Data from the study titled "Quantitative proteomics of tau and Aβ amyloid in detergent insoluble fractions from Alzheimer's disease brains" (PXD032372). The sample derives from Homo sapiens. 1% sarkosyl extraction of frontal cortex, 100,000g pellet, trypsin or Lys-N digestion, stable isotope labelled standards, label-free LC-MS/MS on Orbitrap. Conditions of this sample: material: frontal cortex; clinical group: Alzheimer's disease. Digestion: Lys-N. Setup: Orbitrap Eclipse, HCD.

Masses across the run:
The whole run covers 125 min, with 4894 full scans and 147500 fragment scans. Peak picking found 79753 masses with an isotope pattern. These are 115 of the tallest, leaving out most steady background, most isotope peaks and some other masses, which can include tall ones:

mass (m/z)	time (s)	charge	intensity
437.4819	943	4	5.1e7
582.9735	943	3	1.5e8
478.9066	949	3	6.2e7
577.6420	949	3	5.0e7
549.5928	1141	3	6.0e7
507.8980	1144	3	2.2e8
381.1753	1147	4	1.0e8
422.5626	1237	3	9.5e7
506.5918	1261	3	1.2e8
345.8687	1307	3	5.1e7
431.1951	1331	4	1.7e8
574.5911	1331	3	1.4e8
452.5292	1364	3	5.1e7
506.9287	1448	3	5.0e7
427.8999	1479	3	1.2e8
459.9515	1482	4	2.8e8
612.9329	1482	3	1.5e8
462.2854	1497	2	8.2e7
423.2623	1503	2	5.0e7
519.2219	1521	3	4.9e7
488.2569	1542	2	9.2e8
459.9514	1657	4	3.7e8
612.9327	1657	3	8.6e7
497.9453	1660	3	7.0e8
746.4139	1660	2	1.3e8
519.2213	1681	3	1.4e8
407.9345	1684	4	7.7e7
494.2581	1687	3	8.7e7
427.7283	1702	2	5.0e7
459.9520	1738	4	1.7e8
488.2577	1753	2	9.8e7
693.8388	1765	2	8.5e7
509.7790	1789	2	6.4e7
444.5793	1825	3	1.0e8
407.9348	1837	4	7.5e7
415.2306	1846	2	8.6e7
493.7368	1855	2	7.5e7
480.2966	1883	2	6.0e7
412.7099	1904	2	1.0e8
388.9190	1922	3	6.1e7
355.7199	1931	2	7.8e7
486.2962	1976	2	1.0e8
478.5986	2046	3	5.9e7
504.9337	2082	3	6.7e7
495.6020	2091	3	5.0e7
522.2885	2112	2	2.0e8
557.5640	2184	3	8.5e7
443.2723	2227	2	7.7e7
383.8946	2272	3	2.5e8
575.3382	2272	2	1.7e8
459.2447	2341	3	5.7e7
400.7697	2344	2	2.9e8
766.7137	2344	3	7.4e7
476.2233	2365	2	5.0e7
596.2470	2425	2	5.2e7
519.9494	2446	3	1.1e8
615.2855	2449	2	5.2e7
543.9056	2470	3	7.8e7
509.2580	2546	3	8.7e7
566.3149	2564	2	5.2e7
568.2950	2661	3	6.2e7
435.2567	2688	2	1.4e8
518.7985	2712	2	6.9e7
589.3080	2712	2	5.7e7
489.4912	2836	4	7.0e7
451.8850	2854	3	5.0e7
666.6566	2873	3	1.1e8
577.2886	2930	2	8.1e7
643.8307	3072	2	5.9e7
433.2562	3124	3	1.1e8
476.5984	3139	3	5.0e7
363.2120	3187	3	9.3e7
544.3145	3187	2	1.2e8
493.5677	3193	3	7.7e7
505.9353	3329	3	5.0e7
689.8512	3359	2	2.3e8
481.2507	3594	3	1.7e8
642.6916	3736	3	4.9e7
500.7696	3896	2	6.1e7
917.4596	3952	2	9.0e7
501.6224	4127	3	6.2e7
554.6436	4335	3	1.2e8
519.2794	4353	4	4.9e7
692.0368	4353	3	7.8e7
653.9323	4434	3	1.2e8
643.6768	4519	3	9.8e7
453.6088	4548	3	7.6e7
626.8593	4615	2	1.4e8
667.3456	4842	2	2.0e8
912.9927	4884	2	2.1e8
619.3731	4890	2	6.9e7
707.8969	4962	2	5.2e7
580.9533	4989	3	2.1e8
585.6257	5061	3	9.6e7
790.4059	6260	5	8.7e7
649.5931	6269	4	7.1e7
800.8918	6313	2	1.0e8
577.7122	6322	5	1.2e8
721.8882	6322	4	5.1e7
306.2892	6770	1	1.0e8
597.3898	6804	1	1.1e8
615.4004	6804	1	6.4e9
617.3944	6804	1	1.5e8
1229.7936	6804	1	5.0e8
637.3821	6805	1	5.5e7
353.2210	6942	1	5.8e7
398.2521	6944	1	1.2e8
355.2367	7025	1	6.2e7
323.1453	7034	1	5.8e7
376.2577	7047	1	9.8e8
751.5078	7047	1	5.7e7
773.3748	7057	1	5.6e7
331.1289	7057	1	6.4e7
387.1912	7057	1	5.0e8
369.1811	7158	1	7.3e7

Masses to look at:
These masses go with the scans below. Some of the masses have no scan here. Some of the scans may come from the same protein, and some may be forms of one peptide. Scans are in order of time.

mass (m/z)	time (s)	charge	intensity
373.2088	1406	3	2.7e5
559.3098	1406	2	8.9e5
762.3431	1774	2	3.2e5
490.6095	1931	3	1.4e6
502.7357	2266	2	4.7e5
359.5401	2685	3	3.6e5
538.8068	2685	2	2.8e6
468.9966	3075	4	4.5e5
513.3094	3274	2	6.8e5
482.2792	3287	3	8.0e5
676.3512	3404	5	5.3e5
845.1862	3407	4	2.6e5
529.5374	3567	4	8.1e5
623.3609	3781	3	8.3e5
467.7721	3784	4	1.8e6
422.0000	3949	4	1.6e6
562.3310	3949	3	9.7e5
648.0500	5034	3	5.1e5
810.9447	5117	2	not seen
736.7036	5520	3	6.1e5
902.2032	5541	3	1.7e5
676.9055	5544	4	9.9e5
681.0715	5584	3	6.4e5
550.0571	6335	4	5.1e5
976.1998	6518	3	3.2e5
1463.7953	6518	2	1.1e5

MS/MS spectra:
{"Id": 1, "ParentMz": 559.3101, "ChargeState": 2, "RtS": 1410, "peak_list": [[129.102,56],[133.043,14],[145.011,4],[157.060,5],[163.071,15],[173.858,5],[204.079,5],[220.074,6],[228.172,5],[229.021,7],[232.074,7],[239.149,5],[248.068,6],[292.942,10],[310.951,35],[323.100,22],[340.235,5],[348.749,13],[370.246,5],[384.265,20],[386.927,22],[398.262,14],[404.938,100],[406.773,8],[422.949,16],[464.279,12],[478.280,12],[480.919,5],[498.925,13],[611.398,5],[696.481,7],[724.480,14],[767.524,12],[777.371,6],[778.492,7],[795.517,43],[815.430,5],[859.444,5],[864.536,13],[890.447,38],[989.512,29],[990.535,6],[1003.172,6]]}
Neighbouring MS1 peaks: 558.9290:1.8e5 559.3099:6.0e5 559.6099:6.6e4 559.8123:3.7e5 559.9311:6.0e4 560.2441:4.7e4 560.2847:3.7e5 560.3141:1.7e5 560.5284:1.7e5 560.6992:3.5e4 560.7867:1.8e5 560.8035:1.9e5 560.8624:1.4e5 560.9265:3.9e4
Assignment: KVIRNIAC[Carbamidomethyl]SG (0.99)
Protein: Glycogen phosphorylase, brain form (PYGB, P11216)
Peak annotations: immonium C(cam) at 133.043; y2+ at 163.071; b2+ at 228.172; y3+ at 323.100; b7++ at 398.262; b8++ at 478.280; b5+ at 611.398; a6+ at 696.481; b6+ at 724.480; a7+ at 767.524; y7+ at 777.371; b7-NH3+ at 778.492; b7+ at 795.517; y8+ at 890.447; y9+ at 989.512

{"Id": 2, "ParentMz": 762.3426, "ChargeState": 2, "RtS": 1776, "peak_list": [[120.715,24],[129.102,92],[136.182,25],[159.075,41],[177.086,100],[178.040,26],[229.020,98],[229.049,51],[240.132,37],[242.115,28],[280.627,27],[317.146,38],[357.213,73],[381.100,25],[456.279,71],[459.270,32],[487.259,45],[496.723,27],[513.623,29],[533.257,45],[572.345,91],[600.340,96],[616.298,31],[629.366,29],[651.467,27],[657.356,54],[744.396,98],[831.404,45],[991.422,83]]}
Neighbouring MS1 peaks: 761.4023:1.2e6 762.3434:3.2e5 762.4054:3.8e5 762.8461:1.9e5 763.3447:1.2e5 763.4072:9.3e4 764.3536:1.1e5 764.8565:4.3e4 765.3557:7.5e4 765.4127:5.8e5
Assignment: KEVVC[Carbamidomethyl]TNC[Carbamidomethyl]PTGTTG (0.90)
Protein: Laminin subunit gamma-1 (LAMC1, P11047)
Peak annotations: y2-H2O+ at 159.075; y2+ at 177.086; b2-H2O+ at 240.132; y4-H2O+ at 317.146; b3+ at 357.213; b4+ at 456.279; y6+ at 533.257; b7+ at 831.404; b8+ at 991.422

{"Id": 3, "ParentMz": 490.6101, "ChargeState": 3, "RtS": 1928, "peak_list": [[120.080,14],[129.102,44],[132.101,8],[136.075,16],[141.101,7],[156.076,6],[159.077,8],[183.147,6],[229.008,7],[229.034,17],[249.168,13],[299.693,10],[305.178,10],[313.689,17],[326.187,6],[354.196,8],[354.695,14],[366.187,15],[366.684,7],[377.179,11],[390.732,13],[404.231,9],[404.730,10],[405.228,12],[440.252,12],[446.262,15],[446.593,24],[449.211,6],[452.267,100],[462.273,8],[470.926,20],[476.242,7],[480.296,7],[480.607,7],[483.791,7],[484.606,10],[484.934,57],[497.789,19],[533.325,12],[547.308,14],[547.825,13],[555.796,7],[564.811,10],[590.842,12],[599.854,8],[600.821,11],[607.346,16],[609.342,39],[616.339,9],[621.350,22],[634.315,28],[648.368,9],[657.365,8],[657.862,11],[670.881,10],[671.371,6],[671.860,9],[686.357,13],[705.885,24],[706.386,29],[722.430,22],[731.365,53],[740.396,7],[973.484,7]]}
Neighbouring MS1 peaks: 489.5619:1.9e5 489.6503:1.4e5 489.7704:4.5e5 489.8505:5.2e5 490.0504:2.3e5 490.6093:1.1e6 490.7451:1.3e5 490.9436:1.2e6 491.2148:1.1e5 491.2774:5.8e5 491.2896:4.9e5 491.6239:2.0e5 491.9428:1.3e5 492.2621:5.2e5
Assignment: RLARELPSAVSRD (0.99)
Protein: Dynamin-1-like protein (DNM1L, O00429)
Peak annotations: b4++ at 249.168; b5-NH3++ at 305.178; b5++ at 313.689; y7++ at 366.187; y3+ at 377.179; b8++ at 462.273; y4+ at 476.242; b4-NH3+ at 480.296; precursor-H2O+++ at 484.606; precursor-NH3+++ at 484.934; b9++ at 497.789; b11++ at 590.842; y11++ at 600.821; b5-NH3+ at 609.342; y6+ at 634.315; y12++ at 657.365; y12++ iso1 at 657.862; b6-NH3+ at 722.430; y7+ at 731.365; y9+ at 973.484

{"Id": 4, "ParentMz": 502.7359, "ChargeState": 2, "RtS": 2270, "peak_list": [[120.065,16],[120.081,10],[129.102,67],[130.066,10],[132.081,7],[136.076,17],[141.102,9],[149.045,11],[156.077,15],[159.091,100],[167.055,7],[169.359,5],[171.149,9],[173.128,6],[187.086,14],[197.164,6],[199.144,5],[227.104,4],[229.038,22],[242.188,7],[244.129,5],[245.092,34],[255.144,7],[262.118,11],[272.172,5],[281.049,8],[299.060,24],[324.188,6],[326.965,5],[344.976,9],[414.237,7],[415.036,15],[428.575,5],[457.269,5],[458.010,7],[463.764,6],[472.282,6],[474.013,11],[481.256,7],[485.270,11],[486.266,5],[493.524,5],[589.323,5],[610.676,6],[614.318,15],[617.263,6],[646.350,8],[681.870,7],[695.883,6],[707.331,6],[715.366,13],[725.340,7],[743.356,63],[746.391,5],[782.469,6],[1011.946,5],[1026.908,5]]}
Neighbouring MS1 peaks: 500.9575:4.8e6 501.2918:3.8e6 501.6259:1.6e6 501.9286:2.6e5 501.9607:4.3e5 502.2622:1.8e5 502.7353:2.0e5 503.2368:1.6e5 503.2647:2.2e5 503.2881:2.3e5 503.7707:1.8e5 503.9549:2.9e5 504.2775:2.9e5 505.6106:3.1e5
Assignment: KGVEAEEWG (0.90)
Protein: a variant or close relative of Dynamin-1-like protein (DNM1L, O00429)
Peak annotations: immonium W at 159.091; y2+ at 262.118; b4+ at 414.237; b5+ at 485.270; b6+ at 614.318; a7+ at 715.366; b7-H2O+ at 725.340; b7+ at 743.356

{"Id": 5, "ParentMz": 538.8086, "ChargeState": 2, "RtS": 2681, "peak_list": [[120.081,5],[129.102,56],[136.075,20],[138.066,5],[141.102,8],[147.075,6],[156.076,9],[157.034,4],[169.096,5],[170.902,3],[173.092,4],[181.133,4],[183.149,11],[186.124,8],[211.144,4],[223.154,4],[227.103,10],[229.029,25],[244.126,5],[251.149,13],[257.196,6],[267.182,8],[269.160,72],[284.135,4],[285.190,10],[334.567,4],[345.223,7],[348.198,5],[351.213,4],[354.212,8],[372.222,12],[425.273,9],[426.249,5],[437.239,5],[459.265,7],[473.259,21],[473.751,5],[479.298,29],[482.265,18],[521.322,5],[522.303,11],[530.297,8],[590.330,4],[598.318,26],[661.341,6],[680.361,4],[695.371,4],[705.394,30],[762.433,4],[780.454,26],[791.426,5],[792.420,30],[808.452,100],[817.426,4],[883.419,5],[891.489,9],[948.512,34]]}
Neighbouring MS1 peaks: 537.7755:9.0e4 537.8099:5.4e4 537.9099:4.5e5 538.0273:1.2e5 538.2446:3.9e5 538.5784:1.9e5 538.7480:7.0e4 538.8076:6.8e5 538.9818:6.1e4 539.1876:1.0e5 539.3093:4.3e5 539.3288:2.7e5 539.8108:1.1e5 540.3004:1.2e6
Assignment: KGVSPEPIHL (0.99)
Protein: Dynamin-1-like protein (DNM1L, O00429)
Peak annotations: b2-NH3+ at 169.096; internal PI-CO at 183.149; b2+ at 186.124; internal PI at 211.144; internal PE at 227.103; internal GVS at 244.126; y2-H2O+ at 251.149; a3+ at 257.196; b3-H2O+ at 267.182; y2+ at 269.160; b3+ at 285.190; b4-H2O+ at 354.212; b4+ at 372.222; y8-H2O++ at 437.239; b9++ at 473.259; y4+ at 479.298; precursor-NH3++ at 530.297; y5-H2O+ at 590.330; b6+ at 598.318; b7+ at 695.371; y6+ at 705.394; a8+ at 780.454; b8-NH3+ at 791.426; y7+ at 792.420; b8+ at 808.452; y8+ at 891.489; y9+ at 948.512

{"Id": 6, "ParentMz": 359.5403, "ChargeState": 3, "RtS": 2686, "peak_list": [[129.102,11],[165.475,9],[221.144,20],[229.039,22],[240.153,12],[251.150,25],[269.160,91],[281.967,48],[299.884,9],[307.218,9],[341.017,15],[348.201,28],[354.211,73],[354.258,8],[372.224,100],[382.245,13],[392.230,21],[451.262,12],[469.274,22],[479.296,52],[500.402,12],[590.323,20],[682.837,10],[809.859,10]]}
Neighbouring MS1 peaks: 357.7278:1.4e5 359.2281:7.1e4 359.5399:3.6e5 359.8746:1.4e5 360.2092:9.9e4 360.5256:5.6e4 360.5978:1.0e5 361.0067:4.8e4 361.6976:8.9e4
Same neutral mass as scan 5, in a different charge state and at about the same time. Shared peaks include that scan's b4+, y2+ and y4+.
Assignment: KGVSPEPIHL (0.99)
Protein: Dynamin-1-like protein (DNM1L, O00429)
Peak annotations: y4++ at 240.153; y2-H2O+ at 251.150; y2+ at 269.160; internal PIH at 348.201; b4-H2O+ at 354.211; b4+ at 372.224; y3+ at 382.245; b5-H2O+ at 451.262; b5+ at 469.274; y4+ at 479.296; y5-H2O+ at 590.323

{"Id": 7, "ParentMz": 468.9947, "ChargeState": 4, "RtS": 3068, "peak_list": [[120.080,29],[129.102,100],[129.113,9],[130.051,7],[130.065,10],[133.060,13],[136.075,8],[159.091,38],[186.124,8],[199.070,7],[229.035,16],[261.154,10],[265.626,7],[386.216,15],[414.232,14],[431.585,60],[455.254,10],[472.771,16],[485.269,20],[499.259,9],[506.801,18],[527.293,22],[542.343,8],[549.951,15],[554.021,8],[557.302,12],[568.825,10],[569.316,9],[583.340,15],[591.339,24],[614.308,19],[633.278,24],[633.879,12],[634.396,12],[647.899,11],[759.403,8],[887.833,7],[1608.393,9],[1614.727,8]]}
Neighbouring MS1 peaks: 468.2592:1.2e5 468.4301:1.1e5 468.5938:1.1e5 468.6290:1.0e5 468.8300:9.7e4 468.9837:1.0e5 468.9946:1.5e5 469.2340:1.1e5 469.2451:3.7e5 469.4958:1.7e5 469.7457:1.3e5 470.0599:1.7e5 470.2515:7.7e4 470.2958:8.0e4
Relative to scan 4, the neutral mass is about 868.49 Da heavier. Shared peaks include scan 4's b4+, b5+ and b6+.
Assignment: KGVEAEEWGKFLHTKN (0.99)
Protein: a variant or close relative of Dynamin-1-like protein (DNM1L, O00429)
Peak annotations: immonium F at 120.080; y1+ at 133.060; immonium W at 159.091; b2+ at 186.124; y2+ at 261.154; b4+ at 414.232; y8++ at 472.771; b5+ at 485.269; y4+ at 499.259; b6+ at 614.308; y6+ at 759.403

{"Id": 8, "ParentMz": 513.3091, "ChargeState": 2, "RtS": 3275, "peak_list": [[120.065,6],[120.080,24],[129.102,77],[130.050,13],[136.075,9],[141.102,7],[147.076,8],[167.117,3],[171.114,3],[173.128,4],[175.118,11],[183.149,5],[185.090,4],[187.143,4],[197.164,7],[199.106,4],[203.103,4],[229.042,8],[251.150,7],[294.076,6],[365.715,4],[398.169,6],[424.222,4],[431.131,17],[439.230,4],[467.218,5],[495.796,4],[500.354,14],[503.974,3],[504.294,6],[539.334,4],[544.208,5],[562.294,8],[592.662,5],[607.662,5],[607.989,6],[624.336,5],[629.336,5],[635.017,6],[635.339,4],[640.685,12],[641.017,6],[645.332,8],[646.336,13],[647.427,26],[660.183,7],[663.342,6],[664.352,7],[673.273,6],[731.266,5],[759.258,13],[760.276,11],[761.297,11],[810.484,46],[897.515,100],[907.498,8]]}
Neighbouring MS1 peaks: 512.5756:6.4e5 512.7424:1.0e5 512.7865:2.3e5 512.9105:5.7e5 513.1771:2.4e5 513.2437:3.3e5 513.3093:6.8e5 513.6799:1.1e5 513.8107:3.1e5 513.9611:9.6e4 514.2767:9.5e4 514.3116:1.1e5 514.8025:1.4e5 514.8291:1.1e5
Assignment: KSYFLIVR (0.99)
Protein: Dynamin-1-like protein (DNM1L, O00429)
Peak annotations: immonium F at 120.080; immonium Y at 136.075; y1+ at 175.118; b2-NH3+ at 199.106; internal SYF at 398.169; internal YFL at 424.222; y4+ at 500.354; y5+ at 647.427; y6+ at 810.484; y7+ at 897.515

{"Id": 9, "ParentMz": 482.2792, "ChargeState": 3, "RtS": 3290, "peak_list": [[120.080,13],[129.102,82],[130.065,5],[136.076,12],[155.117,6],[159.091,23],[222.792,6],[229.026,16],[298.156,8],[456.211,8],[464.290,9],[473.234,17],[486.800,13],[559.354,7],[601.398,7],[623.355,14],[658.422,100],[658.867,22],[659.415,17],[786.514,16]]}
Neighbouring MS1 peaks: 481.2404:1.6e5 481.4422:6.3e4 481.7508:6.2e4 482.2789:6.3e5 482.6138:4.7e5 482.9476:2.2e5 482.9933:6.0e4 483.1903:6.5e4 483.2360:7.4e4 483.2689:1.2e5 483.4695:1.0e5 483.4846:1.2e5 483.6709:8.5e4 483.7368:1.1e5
Assignment: KATGDWKGLRITV (0.99)
Protein: Large ribosomal subunit protein uL11 (RPL12, P30050)
Peak annotations: immonium W at 159.091; b5-NH3+ at 456.211; b5+ at 473.234; y8++ at 486.800; y5+ at 601.398; y11++ at 623.355; y6+ at 658.422; y12++ at 658.867; y7+ at 786.514

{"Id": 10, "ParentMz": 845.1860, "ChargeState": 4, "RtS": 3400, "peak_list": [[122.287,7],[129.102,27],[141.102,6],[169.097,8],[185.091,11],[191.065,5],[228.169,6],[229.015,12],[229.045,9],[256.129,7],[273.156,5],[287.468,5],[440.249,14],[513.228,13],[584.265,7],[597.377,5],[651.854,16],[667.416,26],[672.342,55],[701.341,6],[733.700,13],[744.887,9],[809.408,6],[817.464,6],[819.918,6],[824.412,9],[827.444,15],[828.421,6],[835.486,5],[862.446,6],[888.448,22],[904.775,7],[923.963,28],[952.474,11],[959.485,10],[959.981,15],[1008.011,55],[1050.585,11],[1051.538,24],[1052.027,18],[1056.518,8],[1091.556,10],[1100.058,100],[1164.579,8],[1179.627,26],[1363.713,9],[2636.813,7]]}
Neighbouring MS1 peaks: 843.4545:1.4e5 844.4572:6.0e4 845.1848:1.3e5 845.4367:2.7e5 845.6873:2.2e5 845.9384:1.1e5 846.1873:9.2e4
Assignment: KVPSALAPASQEPSPAASAEADGKLIQDSRRET (0.90)
Protein: Dynamin-1-like protein (DNM1L, O00429)
Peak annotations: internal AP-CO at 141.102; internal AP at 169.097; internal PS at 185.091; b2+ at 228.169; internal PSA at 256.129; internal PSALA at 440.249; internal PASQE at 513.228; y11++ at 651.854; b7+ at 667.416; y19+++ at 672.342; y20+++ at 701.341; y21+++ at 733.700; y13++ at 744.887; y14++ at 809.408; y16++ at 888.448; y17++ at 923.963; y18++ at 959.485; y18++ iso1 at 959.981; y19++ at 1008.011; b11+ at 1050.585; y20++ at 1051.538; y21-NH3++ at 1091.556; y21++ at 1100.058; y22++ at 1164.579; b12+ at 1179.627; b14+ at 1363.713

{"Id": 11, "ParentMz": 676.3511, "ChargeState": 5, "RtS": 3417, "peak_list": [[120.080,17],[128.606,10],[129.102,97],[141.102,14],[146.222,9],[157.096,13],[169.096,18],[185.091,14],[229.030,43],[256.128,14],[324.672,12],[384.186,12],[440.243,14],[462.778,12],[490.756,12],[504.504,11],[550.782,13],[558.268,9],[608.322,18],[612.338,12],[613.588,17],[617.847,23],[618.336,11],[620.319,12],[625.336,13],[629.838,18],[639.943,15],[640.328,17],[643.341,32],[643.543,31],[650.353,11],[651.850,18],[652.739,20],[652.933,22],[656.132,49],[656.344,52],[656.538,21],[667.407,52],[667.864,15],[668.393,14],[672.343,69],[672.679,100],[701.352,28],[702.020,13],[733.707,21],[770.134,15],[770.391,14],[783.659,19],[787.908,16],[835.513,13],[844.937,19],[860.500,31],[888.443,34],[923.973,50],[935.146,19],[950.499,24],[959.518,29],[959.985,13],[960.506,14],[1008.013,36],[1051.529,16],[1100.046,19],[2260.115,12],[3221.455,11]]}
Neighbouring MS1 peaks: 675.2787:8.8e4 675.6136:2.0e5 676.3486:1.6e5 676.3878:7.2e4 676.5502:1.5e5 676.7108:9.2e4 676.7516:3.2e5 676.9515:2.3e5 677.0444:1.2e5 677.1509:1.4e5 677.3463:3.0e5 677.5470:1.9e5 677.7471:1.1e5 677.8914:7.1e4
The same neutral mass as scan 10, in a different charge state and at about the same time. Recurring here: scan 10's y16++, y17++, y19++, y19+++, y20++, y20+++, y21++ and y21+++.
Assignment: KVPSALAPASQEPSPAASAEADGKLIQDSRRET (0.90)
Protein: Dynamin-1-like protein (DNM1L, O00429)
Peak annotations: internal PSA at 256.128; y5++ at 324.672; internal PASQ at 384.186; y9-NH3++ at 550.782; b13-H2O++ at 629.838; y11-NH3++ at 643.341; y11++ at 651.850; b7+ at 667.407; y19+++ at 672.343; y19+++ iso1 at 672.679; y20+++ at 701.352; y21+++ at 733.707; b9+ at 835.513; y15++ at 844.937; y16++ at 888.443; y17++ at 923.973; y19++ at 1008.013; y20++ at 1051.529; y21++ at 1100.046

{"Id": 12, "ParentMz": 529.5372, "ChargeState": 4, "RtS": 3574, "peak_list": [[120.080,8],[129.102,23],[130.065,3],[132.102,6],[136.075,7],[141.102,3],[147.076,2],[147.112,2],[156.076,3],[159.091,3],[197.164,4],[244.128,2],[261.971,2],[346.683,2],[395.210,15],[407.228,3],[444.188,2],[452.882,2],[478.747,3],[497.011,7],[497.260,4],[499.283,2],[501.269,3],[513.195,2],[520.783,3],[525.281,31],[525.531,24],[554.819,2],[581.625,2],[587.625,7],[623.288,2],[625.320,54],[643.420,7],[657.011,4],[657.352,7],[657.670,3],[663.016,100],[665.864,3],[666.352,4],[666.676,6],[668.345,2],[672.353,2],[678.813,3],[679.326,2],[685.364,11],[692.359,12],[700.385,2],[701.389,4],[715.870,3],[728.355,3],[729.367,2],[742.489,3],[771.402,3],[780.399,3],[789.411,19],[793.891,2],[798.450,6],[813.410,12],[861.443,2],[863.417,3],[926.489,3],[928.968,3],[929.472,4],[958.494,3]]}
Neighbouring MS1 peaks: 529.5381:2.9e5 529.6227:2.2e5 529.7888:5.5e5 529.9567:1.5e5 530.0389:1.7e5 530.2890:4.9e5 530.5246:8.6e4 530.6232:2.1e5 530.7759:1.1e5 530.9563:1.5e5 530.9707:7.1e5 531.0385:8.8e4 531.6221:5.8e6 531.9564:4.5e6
Assignment: KLSAREQRDC[Carbamidomethyl]EVIERLI (0.99)
Protein: Dynamin-1-like protein (DNM1L, O00429)
Peak annotations: y1+ at 132.102; b7++ at 407.228; precursor-NH3++++ at 525.281; precursor-NH3++++ iso1 at 525.531; y15+++ at 625.320; y5+ at 643.420; y16+++ at 663.016; b11-NH3++ at 678.813; y11++ at 715.870; b12-NH3++ at 728.355; y6+ at 742.489; y12-H2O++ at 771.402; y12++ at 780.399; y15-NH3++ at 928.968; y15-NH3++ iso1 at 929.472
Probably co-isolated: KIQEWIPPSTPYK [z=3] - y1+ at 147.112; b4+ at 499.283; b5+ at 685.364; y6+ at 692.359; y7+ at 789.411; b6+ at 798.450

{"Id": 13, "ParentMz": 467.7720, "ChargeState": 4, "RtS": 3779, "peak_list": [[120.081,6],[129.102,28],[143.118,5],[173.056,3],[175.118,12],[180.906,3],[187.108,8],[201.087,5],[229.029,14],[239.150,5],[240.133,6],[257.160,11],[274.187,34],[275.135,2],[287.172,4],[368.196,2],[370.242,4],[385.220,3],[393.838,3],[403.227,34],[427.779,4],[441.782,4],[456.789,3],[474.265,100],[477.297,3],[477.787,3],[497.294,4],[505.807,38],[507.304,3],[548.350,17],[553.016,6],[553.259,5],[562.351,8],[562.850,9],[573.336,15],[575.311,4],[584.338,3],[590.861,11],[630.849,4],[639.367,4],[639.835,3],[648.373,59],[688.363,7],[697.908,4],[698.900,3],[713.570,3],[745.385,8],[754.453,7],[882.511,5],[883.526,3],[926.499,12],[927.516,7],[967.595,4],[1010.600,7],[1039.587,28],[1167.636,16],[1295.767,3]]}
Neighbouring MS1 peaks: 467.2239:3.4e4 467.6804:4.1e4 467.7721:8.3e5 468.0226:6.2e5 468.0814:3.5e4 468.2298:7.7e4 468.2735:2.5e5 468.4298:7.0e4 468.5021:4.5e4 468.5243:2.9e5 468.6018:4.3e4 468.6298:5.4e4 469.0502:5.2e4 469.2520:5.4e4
Assignment: KQISVRGLAGLGDVAEVR (0.99)
Protein: Glycogen phosphorylase, brain form (PYGB, P11216)
Peak annotations: b2-H2O++ at 120.081; internal GD at 173.056; y1+ at 175.118; internal SV at 187.108; internal AE at 201.087; b2-H2O+ at 239.150; b2-NH3+ at 240.133; b2+ at 257.160; y2+ at 274.187; y5++ at 287.172; b3+ at 370.242; y3-H2O+ at 385.220; y3+ at 403.227; b8++ at 441.782; y4+ at 474.265; b9++ at 477.297; b10-NH3++ at 497.294; b10++ at 505.807; b11++ at 562.351; b11++ iso1 at 562.850; y5+ at 573.336; b12++ at 590.861; b13-H2O++ at 639.367; b13++ at 648.373; y6+ at 688.363; b14++ at 697.908; y7+ at 745.385; b10+ at 1010.600

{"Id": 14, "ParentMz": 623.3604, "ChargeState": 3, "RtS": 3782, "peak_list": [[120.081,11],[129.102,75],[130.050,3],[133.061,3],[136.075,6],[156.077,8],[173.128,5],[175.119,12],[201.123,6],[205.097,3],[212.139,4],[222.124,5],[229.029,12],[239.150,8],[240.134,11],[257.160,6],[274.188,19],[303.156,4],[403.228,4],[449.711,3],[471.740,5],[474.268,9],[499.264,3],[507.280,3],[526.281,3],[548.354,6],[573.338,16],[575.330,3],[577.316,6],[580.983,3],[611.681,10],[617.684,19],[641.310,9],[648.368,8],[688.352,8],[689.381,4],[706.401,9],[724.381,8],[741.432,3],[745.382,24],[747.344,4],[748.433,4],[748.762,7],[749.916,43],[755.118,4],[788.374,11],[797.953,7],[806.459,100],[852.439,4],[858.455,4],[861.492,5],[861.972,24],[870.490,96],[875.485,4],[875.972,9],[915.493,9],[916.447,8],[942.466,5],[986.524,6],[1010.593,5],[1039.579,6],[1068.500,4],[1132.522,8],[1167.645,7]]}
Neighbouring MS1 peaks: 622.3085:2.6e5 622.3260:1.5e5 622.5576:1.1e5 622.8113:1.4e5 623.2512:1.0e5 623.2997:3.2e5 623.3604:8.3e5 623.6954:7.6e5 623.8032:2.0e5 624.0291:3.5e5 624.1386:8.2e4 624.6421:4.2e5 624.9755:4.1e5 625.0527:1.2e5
Same neutral mass as scan 13, in a different charge state and at about the same time. Recurring here: that scan's b13++, y1+, y2+, y3+, y4+, y5+, y6+ and y7+.
Assignment: KQISVRGLAGLGDVAEVR (0.99)
Protein: Glycogen phosphorylase, brain form (PYGB, P11216)
Peak annotations: b2-H2O++ at 120.081; internal IS-CO at 173.128; y1+ at 175.119; internal IS at 201.123; b2-H2O+ at 239.150; b2-NH3+ at 240.134; b2+ at 257.160; y2+ at 274.188; y3+ at 403.228; y4+ at 474.268; y5+ at 573.338; precursor-NH3+++ at 617.684; b13++ at 648.368; y6+ at 688.352; y14++ at 706.401; y7+ at 745.382; y15++ at 749.916; b16++ at 797.953; y16++ at 806.459; y8+ at 858.455; y17-H2O++ at 861.492; y17-NH3++ at 861.972; y17++ at 870.490; y9+ at 915.493; y10+ at 986.524; b10+ at 1010.593

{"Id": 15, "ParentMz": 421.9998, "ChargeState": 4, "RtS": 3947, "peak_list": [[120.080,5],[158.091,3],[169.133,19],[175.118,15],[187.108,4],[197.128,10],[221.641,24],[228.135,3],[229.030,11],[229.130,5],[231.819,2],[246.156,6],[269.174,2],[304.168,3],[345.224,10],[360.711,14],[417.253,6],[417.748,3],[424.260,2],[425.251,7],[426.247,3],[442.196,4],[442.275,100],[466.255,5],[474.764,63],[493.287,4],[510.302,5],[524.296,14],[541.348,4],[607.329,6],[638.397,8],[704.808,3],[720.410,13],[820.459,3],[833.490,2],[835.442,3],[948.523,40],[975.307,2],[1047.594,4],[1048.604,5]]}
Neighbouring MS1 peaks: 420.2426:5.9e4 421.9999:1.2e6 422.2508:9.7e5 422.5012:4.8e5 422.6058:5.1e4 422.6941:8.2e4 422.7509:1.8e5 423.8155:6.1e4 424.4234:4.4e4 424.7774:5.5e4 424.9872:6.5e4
Assignment: KGHAVNLLDVPVPVAR (0.99)
Protein: Dynamin-1-like protein (DNM1L, O00429)
Peak annotations: y1-NH3+ at 158.091; internal VP-CO at 169.133; y1+ at 175.118; internal VP at 197.128; y4++ at 221.641; internal NL at 228.135; y2-NH3+ at 229.130; y2+ at 246.156; b6++ at 304.168; y3+ at 345.224; b7++ at 360.711; b8++ at 417.253; precursor-NH3++++ at 417.748; y4-NH3+ at 425.251; y4+ at 442.275; b9-NH3++ at 466.255; b9++ at 474.764; b5+ at 493.287; b10++ at 524.296; y5+ at 541.348; b6+ at 607.329; y6+ at 638.397; b7+ at 720.410; b8+ at 833.490; b9+ at 948.523; b10+ at 1047.594; b10+ iso1 at 1048.604

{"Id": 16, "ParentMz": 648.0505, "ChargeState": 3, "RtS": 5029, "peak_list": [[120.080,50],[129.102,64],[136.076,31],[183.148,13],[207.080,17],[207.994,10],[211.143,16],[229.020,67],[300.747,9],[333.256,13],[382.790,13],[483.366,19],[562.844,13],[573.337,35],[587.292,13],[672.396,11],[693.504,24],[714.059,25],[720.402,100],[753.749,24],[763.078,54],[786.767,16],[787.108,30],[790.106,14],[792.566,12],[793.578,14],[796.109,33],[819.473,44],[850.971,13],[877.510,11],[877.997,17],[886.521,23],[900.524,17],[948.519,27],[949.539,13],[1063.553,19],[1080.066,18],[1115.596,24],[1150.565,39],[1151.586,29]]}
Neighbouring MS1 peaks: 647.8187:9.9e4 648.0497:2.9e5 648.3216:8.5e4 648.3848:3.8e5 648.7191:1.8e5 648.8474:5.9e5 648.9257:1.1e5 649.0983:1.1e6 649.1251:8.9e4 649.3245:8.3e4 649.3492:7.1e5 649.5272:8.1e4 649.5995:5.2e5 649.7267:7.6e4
Assignment: KKLLPLVSDEVFIRDVA (0.99)
Protein: Glycogen phosphorylase, brain form (PYGB, P11216)
Peak annotations: immonium F at 120.080; b2++ at 129.102; internal LP-CO at 183.148; internal LP at 211.143; b4+ at 483.366; y5+ at 573.337; b6+ at 693.504; y6+ at 720.402; b7+ at 792.566; y7+ at 819.473; b15++ at 877.510; y8+ at 948.519; y9+ at 1063.553; y10+ at 1150.565

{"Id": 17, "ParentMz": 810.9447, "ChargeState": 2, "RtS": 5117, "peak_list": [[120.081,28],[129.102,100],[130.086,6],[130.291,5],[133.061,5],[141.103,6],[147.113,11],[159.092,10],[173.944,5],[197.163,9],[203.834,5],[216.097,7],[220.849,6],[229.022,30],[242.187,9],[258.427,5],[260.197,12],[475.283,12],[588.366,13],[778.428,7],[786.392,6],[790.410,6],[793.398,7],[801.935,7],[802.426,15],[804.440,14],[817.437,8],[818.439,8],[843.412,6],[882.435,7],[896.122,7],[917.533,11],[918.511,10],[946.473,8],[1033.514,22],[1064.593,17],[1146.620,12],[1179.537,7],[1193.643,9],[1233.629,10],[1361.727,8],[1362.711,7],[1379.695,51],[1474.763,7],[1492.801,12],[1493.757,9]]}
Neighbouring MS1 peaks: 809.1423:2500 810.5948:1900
Assignment: KIGEEFLTDLSQLK (0.99)
Protein: Glycogen phosphorylase, brain form (PYGB, P11216)
Peak annotations: immonium F at 120.081; y1-H2O+ at 129.102; y1-NH3+ at 130.086; y1+ at 147.113; internal SQ at 216.097; b2+ at 242.187; y2+ at 260.197; y4+ at 475.283; y5+ at 588.366; precursor-H2O++ at 801.935; precursor-NH3++ at 802.426; y7+ at 804.440; b7+ at 817.437; b7+ iso1 at 818.439; y8+ at 917.533; b8+ at 918.511; b9+ at 1033.514; y9+ at 1064.593; b10+ at 1146.620; y10+ at 1193.643; b11+ at 1233.629; y12+ at 1379.695; b13+ at 1474.763; y13+ at 1492.801

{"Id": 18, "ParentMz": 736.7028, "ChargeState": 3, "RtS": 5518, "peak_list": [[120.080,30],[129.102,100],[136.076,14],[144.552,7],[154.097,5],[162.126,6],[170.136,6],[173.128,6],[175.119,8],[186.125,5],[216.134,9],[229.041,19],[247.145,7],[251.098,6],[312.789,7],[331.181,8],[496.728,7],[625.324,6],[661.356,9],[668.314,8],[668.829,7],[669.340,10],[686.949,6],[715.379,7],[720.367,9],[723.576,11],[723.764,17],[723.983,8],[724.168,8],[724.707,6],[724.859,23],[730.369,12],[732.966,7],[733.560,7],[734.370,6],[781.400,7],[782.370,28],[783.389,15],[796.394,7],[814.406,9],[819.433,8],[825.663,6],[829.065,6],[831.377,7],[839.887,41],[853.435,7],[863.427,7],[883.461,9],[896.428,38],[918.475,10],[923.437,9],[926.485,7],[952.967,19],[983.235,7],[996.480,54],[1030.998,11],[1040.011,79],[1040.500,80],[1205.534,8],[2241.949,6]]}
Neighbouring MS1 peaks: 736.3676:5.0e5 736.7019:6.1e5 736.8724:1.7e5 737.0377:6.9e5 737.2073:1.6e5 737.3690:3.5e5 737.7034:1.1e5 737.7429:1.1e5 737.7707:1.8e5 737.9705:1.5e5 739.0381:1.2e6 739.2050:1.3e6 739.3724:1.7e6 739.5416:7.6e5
Assignment: KSSLLDDLLTESEDMAQRR picked at isotope +1 (0.99)
Protein: Dynamin-1-like protein (DNM1L, O00429)
Peak annotations: y1+ at 175.119; b2+ at 216.134; y5++ at 331.181; y8++ at 496.728; y5+ at 661.356; y11++ at 668.314; y12++ at 724.859; precursor-H2O+++ at 730.369; y13++ at 782.370; y14-NH3++ at 831.377; y14++ at 839.887; y15++ at 896.428; y16++ at 952.967; y17++ at 996.480; y18-H2O++ at 1030.998; y18++ at 1040.011; y10-NH3+ at 1205.534

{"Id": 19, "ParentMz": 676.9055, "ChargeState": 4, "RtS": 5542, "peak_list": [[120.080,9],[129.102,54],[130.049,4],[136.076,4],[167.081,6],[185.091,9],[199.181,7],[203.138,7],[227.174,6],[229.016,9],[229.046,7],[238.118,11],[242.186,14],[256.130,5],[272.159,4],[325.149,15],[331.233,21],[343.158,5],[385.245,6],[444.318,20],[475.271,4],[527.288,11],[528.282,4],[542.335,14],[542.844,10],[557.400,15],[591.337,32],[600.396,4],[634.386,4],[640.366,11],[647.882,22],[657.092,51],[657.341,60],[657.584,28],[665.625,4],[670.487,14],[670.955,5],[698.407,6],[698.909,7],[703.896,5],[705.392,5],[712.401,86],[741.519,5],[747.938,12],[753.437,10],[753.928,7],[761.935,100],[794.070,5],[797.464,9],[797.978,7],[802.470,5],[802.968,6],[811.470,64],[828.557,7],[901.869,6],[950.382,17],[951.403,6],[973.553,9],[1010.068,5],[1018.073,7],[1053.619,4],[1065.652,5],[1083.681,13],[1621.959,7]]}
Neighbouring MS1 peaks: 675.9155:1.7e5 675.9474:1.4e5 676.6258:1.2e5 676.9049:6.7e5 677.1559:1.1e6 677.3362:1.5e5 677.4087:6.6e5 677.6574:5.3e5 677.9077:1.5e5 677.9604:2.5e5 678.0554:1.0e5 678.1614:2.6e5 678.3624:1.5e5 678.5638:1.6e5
Assignment: KLTIQNRQAQIEVVPSASALIIKAL (0.99)
Protein: Large ribosomal subunit protein uL11 (RPL12, P30050)
Peak annotations: internal PS-H2O at 167.081; internal PS at 185.091; internal LI-CO at 199.181; y2+ at 203.138; internal LI at 227.174; internal PSA-H2O at 238.118; b2+ at 242.186; internal PSA at 256.130; internal SAL at 272.159; y3+ at 331.233; internal PSAS at 343.158; internal SALI at 385.245; y4+ at 444.318; b12+++ at 475.271; y11++ at 542.335; y5+ at 557.400; b10++ at 591.337; b11++ at 647.882; y6+ at 670.487; b6+ at 698.407; b12-NH3++ at 703.896; b12++ at 712.401; y7+ at 741.519; b13-NH3++ at 753.437; b13++ at 761.935; b14-H2O++ at 802.470; b14-NH3++ at 802.968; b14++ at 811.470; y8+ at 828.557; b18-H2O++ at 973.553; b19++ at 1018.073; b9+ at 1053.619; y11-H2O+ at 1065.652; y11+ at 1083.681; b14+ at 1621.959

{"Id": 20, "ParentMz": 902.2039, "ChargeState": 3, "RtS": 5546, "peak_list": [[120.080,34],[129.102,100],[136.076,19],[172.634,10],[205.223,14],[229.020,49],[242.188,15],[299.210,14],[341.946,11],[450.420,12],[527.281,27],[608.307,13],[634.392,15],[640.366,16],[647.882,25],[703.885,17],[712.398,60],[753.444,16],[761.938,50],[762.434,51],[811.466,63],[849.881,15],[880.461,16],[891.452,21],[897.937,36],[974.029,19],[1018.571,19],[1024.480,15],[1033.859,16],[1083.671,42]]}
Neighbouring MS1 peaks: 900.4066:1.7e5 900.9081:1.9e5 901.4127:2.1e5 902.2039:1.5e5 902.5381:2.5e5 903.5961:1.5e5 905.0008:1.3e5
The same neutral mass as scan 19, in a different charge state and at about the same time. Recurring here: that scan's b2+, b11++, b12++, b13++, b14++ and y11+.
Assignment: KLTIQNRQAQIEVVPSASALIIKAL (0.60); else other (0.40)
Protein: Large ribosomal subunit protein uL11 (RPL12, P30050), if the peptide is right
Peak annotations: b2+ at 242.188; internal PSASAL at 527.281; b11++ at 647.882; b12-NH3++ at 703.885; b12++ at 712.398; b13++ at 761.938; b13++ iso1 at 762.434; b14++ at 811.466; b18-NH3++ at 974.029; y11+ at 1083.671

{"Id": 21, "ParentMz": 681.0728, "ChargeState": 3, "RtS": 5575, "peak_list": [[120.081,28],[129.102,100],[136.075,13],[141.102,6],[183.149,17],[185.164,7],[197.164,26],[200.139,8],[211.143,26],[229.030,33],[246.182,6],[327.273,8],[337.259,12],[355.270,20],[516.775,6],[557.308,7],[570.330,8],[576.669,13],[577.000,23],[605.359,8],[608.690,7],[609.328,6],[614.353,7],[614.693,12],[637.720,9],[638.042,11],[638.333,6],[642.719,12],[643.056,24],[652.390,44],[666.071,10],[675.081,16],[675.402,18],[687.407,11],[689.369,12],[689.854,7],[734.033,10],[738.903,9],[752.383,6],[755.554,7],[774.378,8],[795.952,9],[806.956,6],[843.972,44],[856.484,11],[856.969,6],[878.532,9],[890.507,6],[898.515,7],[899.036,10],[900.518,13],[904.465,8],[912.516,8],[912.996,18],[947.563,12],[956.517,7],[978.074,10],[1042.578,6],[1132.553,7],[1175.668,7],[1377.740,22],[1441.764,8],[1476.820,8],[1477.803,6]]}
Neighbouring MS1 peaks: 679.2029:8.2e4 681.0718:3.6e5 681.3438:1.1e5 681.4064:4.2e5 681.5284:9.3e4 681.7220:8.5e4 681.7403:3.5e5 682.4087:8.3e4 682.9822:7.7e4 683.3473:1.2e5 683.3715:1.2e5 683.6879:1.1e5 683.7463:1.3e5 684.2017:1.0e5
Assignment: KLLPLVSDEVFIRDVAKV (0.90)
Protein: Glycogen phosphorylase, brain form (PYGB, P11216)
Peak annotations: immonium F at 120.081; y2+ at 246.182; a3+ at 327.273; b3-H2O+ at 337.259; b3+ at 355.270; precursor-H2O+++ at 675.081; precursor-NH3+++ at 675.402; y6+ at 687.407; y12++ at 689.369; y13++ at 738.903; y15++ at 843.972; b16++ at 898.515; y16++ at 900.518; y8+ at 947.563; y10+ at 1175.668; y12+ at 1377.740; y13+ at 1476.820

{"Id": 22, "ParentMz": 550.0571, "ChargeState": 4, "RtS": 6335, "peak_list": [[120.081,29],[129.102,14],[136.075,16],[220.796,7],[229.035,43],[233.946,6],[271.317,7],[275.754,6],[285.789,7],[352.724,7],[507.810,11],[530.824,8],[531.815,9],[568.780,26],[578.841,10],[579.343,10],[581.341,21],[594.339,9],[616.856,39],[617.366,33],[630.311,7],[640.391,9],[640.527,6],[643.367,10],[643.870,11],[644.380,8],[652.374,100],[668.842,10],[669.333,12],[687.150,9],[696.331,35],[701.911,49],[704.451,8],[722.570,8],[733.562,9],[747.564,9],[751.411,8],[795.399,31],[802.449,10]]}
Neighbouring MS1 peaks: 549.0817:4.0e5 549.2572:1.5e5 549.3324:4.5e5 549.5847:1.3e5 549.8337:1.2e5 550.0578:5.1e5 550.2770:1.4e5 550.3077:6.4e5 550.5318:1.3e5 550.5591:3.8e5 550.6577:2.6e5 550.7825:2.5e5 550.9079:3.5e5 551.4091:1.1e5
Assignment: KQEYFVVAATLQDIIRRF (0.90)
Protein: Glycogen phosphorylase, brain form (PYGB, P11216) (or a close relative)
Peak annotations: b2-H2O++ at 120.081; immonium Y at 136.075; y5++ at 352.724; y9++ at 581.341; y10++ at 616.856; y11-H2O++ at 643.367; y11-NH3++ at 643.870; y11++ at 652.374; b5+ at 696.331; y12++ at 701.911; y5+ at 704.451; b6+ at 795.399; y6-NH3+ at 802.449

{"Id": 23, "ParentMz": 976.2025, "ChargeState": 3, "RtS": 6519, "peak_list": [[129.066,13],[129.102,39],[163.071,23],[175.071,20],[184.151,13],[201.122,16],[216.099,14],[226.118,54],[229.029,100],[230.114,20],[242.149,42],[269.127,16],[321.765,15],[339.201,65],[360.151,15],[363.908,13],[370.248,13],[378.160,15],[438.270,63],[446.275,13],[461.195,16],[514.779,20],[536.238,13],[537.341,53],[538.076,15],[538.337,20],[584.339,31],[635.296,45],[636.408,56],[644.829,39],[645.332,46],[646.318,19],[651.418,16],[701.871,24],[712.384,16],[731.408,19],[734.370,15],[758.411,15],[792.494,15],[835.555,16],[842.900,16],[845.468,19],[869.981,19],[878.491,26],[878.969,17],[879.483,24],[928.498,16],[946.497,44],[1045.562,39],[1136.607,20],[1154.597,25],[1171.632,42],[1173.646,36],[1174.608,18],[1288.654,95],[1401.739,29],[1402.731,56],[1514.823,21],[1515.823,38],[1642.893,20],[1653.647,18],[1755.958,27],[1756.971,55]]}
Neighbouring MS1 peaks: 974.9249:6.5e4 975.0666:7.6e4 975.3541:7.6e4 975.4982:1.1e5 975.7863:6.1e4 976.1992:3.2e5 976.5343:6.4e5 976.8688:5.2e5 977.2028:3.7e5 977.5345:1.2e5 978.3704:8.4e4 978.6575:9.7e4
Assignment: KLQDVFNTVGADIIQLPQIVVVGTQSSG (0.99)
Protein: Dynamin-1-like protein (DNM1L, O00429)
Peak annotations: y2+ at 163.071; internal QLP at 339.201; y4-H2O+ at 360.151; b3+ at 370.248; y4+ at 378.160; internal PQIV at 438.270; y5-H2O+ at 461.195; b9-NH3++ at 514.779; y6+ at 536.238; internal PQIVV at 537.341; b5+ at 584.339; y7+ at 635.296; internal PQIVVV at 636.408; b12++ at 644.829; b12++ iso1 at 645.332; b6+ at 731.408; y8+ at 734.370; b7+ at 845.468; b16-NH3++ at 869.981; b16++ at 878.491; b8-H2O+ at 928.498; b8+ at 946.497; b9+ at 1045.562; y12-NH3+ at 1154.597; y12+ at 1171.632; b11+ at 1173.646; b12+ at 1288.654; b13+ at 1401.739; b14+ at 1514.823; b14+ iso1 at 1515.823; b15+ at 1642.893; b16+ at 1755.958; b16+ iso1 at 1756.971

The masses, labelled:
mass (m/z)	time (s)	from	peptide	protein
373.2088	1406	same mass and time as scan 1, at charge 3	KVIRNIAC[Carbamidomethyl]SG	PYGB
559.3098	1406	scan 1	KVIRNIAC[Carbamidomethyl]SG	PYGB
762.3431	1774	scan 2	KEVVC[Carbamidomethyl]TNC[Carbamidomethyl]PTGTTG	LAMC1
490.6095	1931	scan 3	RLARELPSAVSRD	DNM1L
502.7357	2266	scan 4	KGVEAEEWG	a variant or close relative of DNM1L
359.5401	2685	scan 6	KGVSPEPIHL	DNM1L
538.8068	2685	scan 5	KGVSPEPIHL	DNM1L
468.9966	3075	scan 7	KGVEAEEWGKFLHTKN	a variant or close relative of DNM1L
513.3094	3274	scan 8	KSYFLIVR	DNM1L
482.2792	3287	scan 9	KATGDWKGLRITV	RPL12
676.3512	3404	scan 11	KVPSALAPASQEPSPAASAEADGKLIQDSRRET	DNM1L
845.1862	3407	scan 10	KVPSALAPASQEPSPAASAEADGKLIQDSRRET	DNM1L
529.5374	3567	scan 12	KLSAREQRDC[Carbamidomethyl]EVIERLI	DNM1L
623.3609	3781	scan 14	KQISVRGLAGLGDVAEVR	PYGB
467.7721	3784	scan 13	KQISVRGLAGLGDVAEVR	PYGB
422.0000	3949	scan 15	KGHAVNLLDVPVPVAR	DNM1L
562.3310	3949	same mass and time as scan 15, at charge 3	KGHAVNLLDVPVPVAR	DNM1L
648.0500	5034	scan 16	KKLLPLVSDEVFIRDVA	PYGB
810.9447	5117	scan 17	KIGEEFLTDLSQLK	PYGB
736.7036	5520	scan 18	KSSLLDDLLTESEDMAQRR picked at isotope +1	DNM1L
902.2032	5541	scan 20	KLTIQNRQAQIEVVPSASALIIKAL (uncertain)	RPL12, if the peptide is right
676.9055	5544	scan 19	KLTIQNRQAQIEVVPSASALIIKAL	RPL12
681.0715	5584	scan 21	KLLPLVSDEVFIRDVAKV	PYGB
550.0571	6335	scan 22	KQEYFVVAATLQDIIRRF	PYGB (or a close relative)
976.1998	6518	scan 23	KLQDVFNTVGADIIQLPQIVVVGTQSSG	DNM1L
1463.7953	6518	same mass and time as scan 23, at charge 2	KLQDVFNTVGADIIQLPQIVVVGTQSSG	DNM1L

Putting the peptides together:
- Scans 1, 13, 14, 16, 17, 21 and 22: 6 peptides of Glycogen phosphorylase, brain form (PYGB, P11216). These scans cover residues 12-29, 295-312, 507-538 and 801-810 of its 843 residues. 1 of the peptides could also come from a close relative.
- Scans 3, 4, 5, 6, 7, 8, 10, 11, 12, 15, 18 and 23: 10 peptides of Dynamin-1-like protein (DNM1L, O00429) or of its close relatives.
- Scans 9 and 19: 2 peptides of Large ribosomal subunit protein uL11 (RPL12, P30050). These scans cover residues 48-85 of its 165 residues. Scan 20 may belong here too.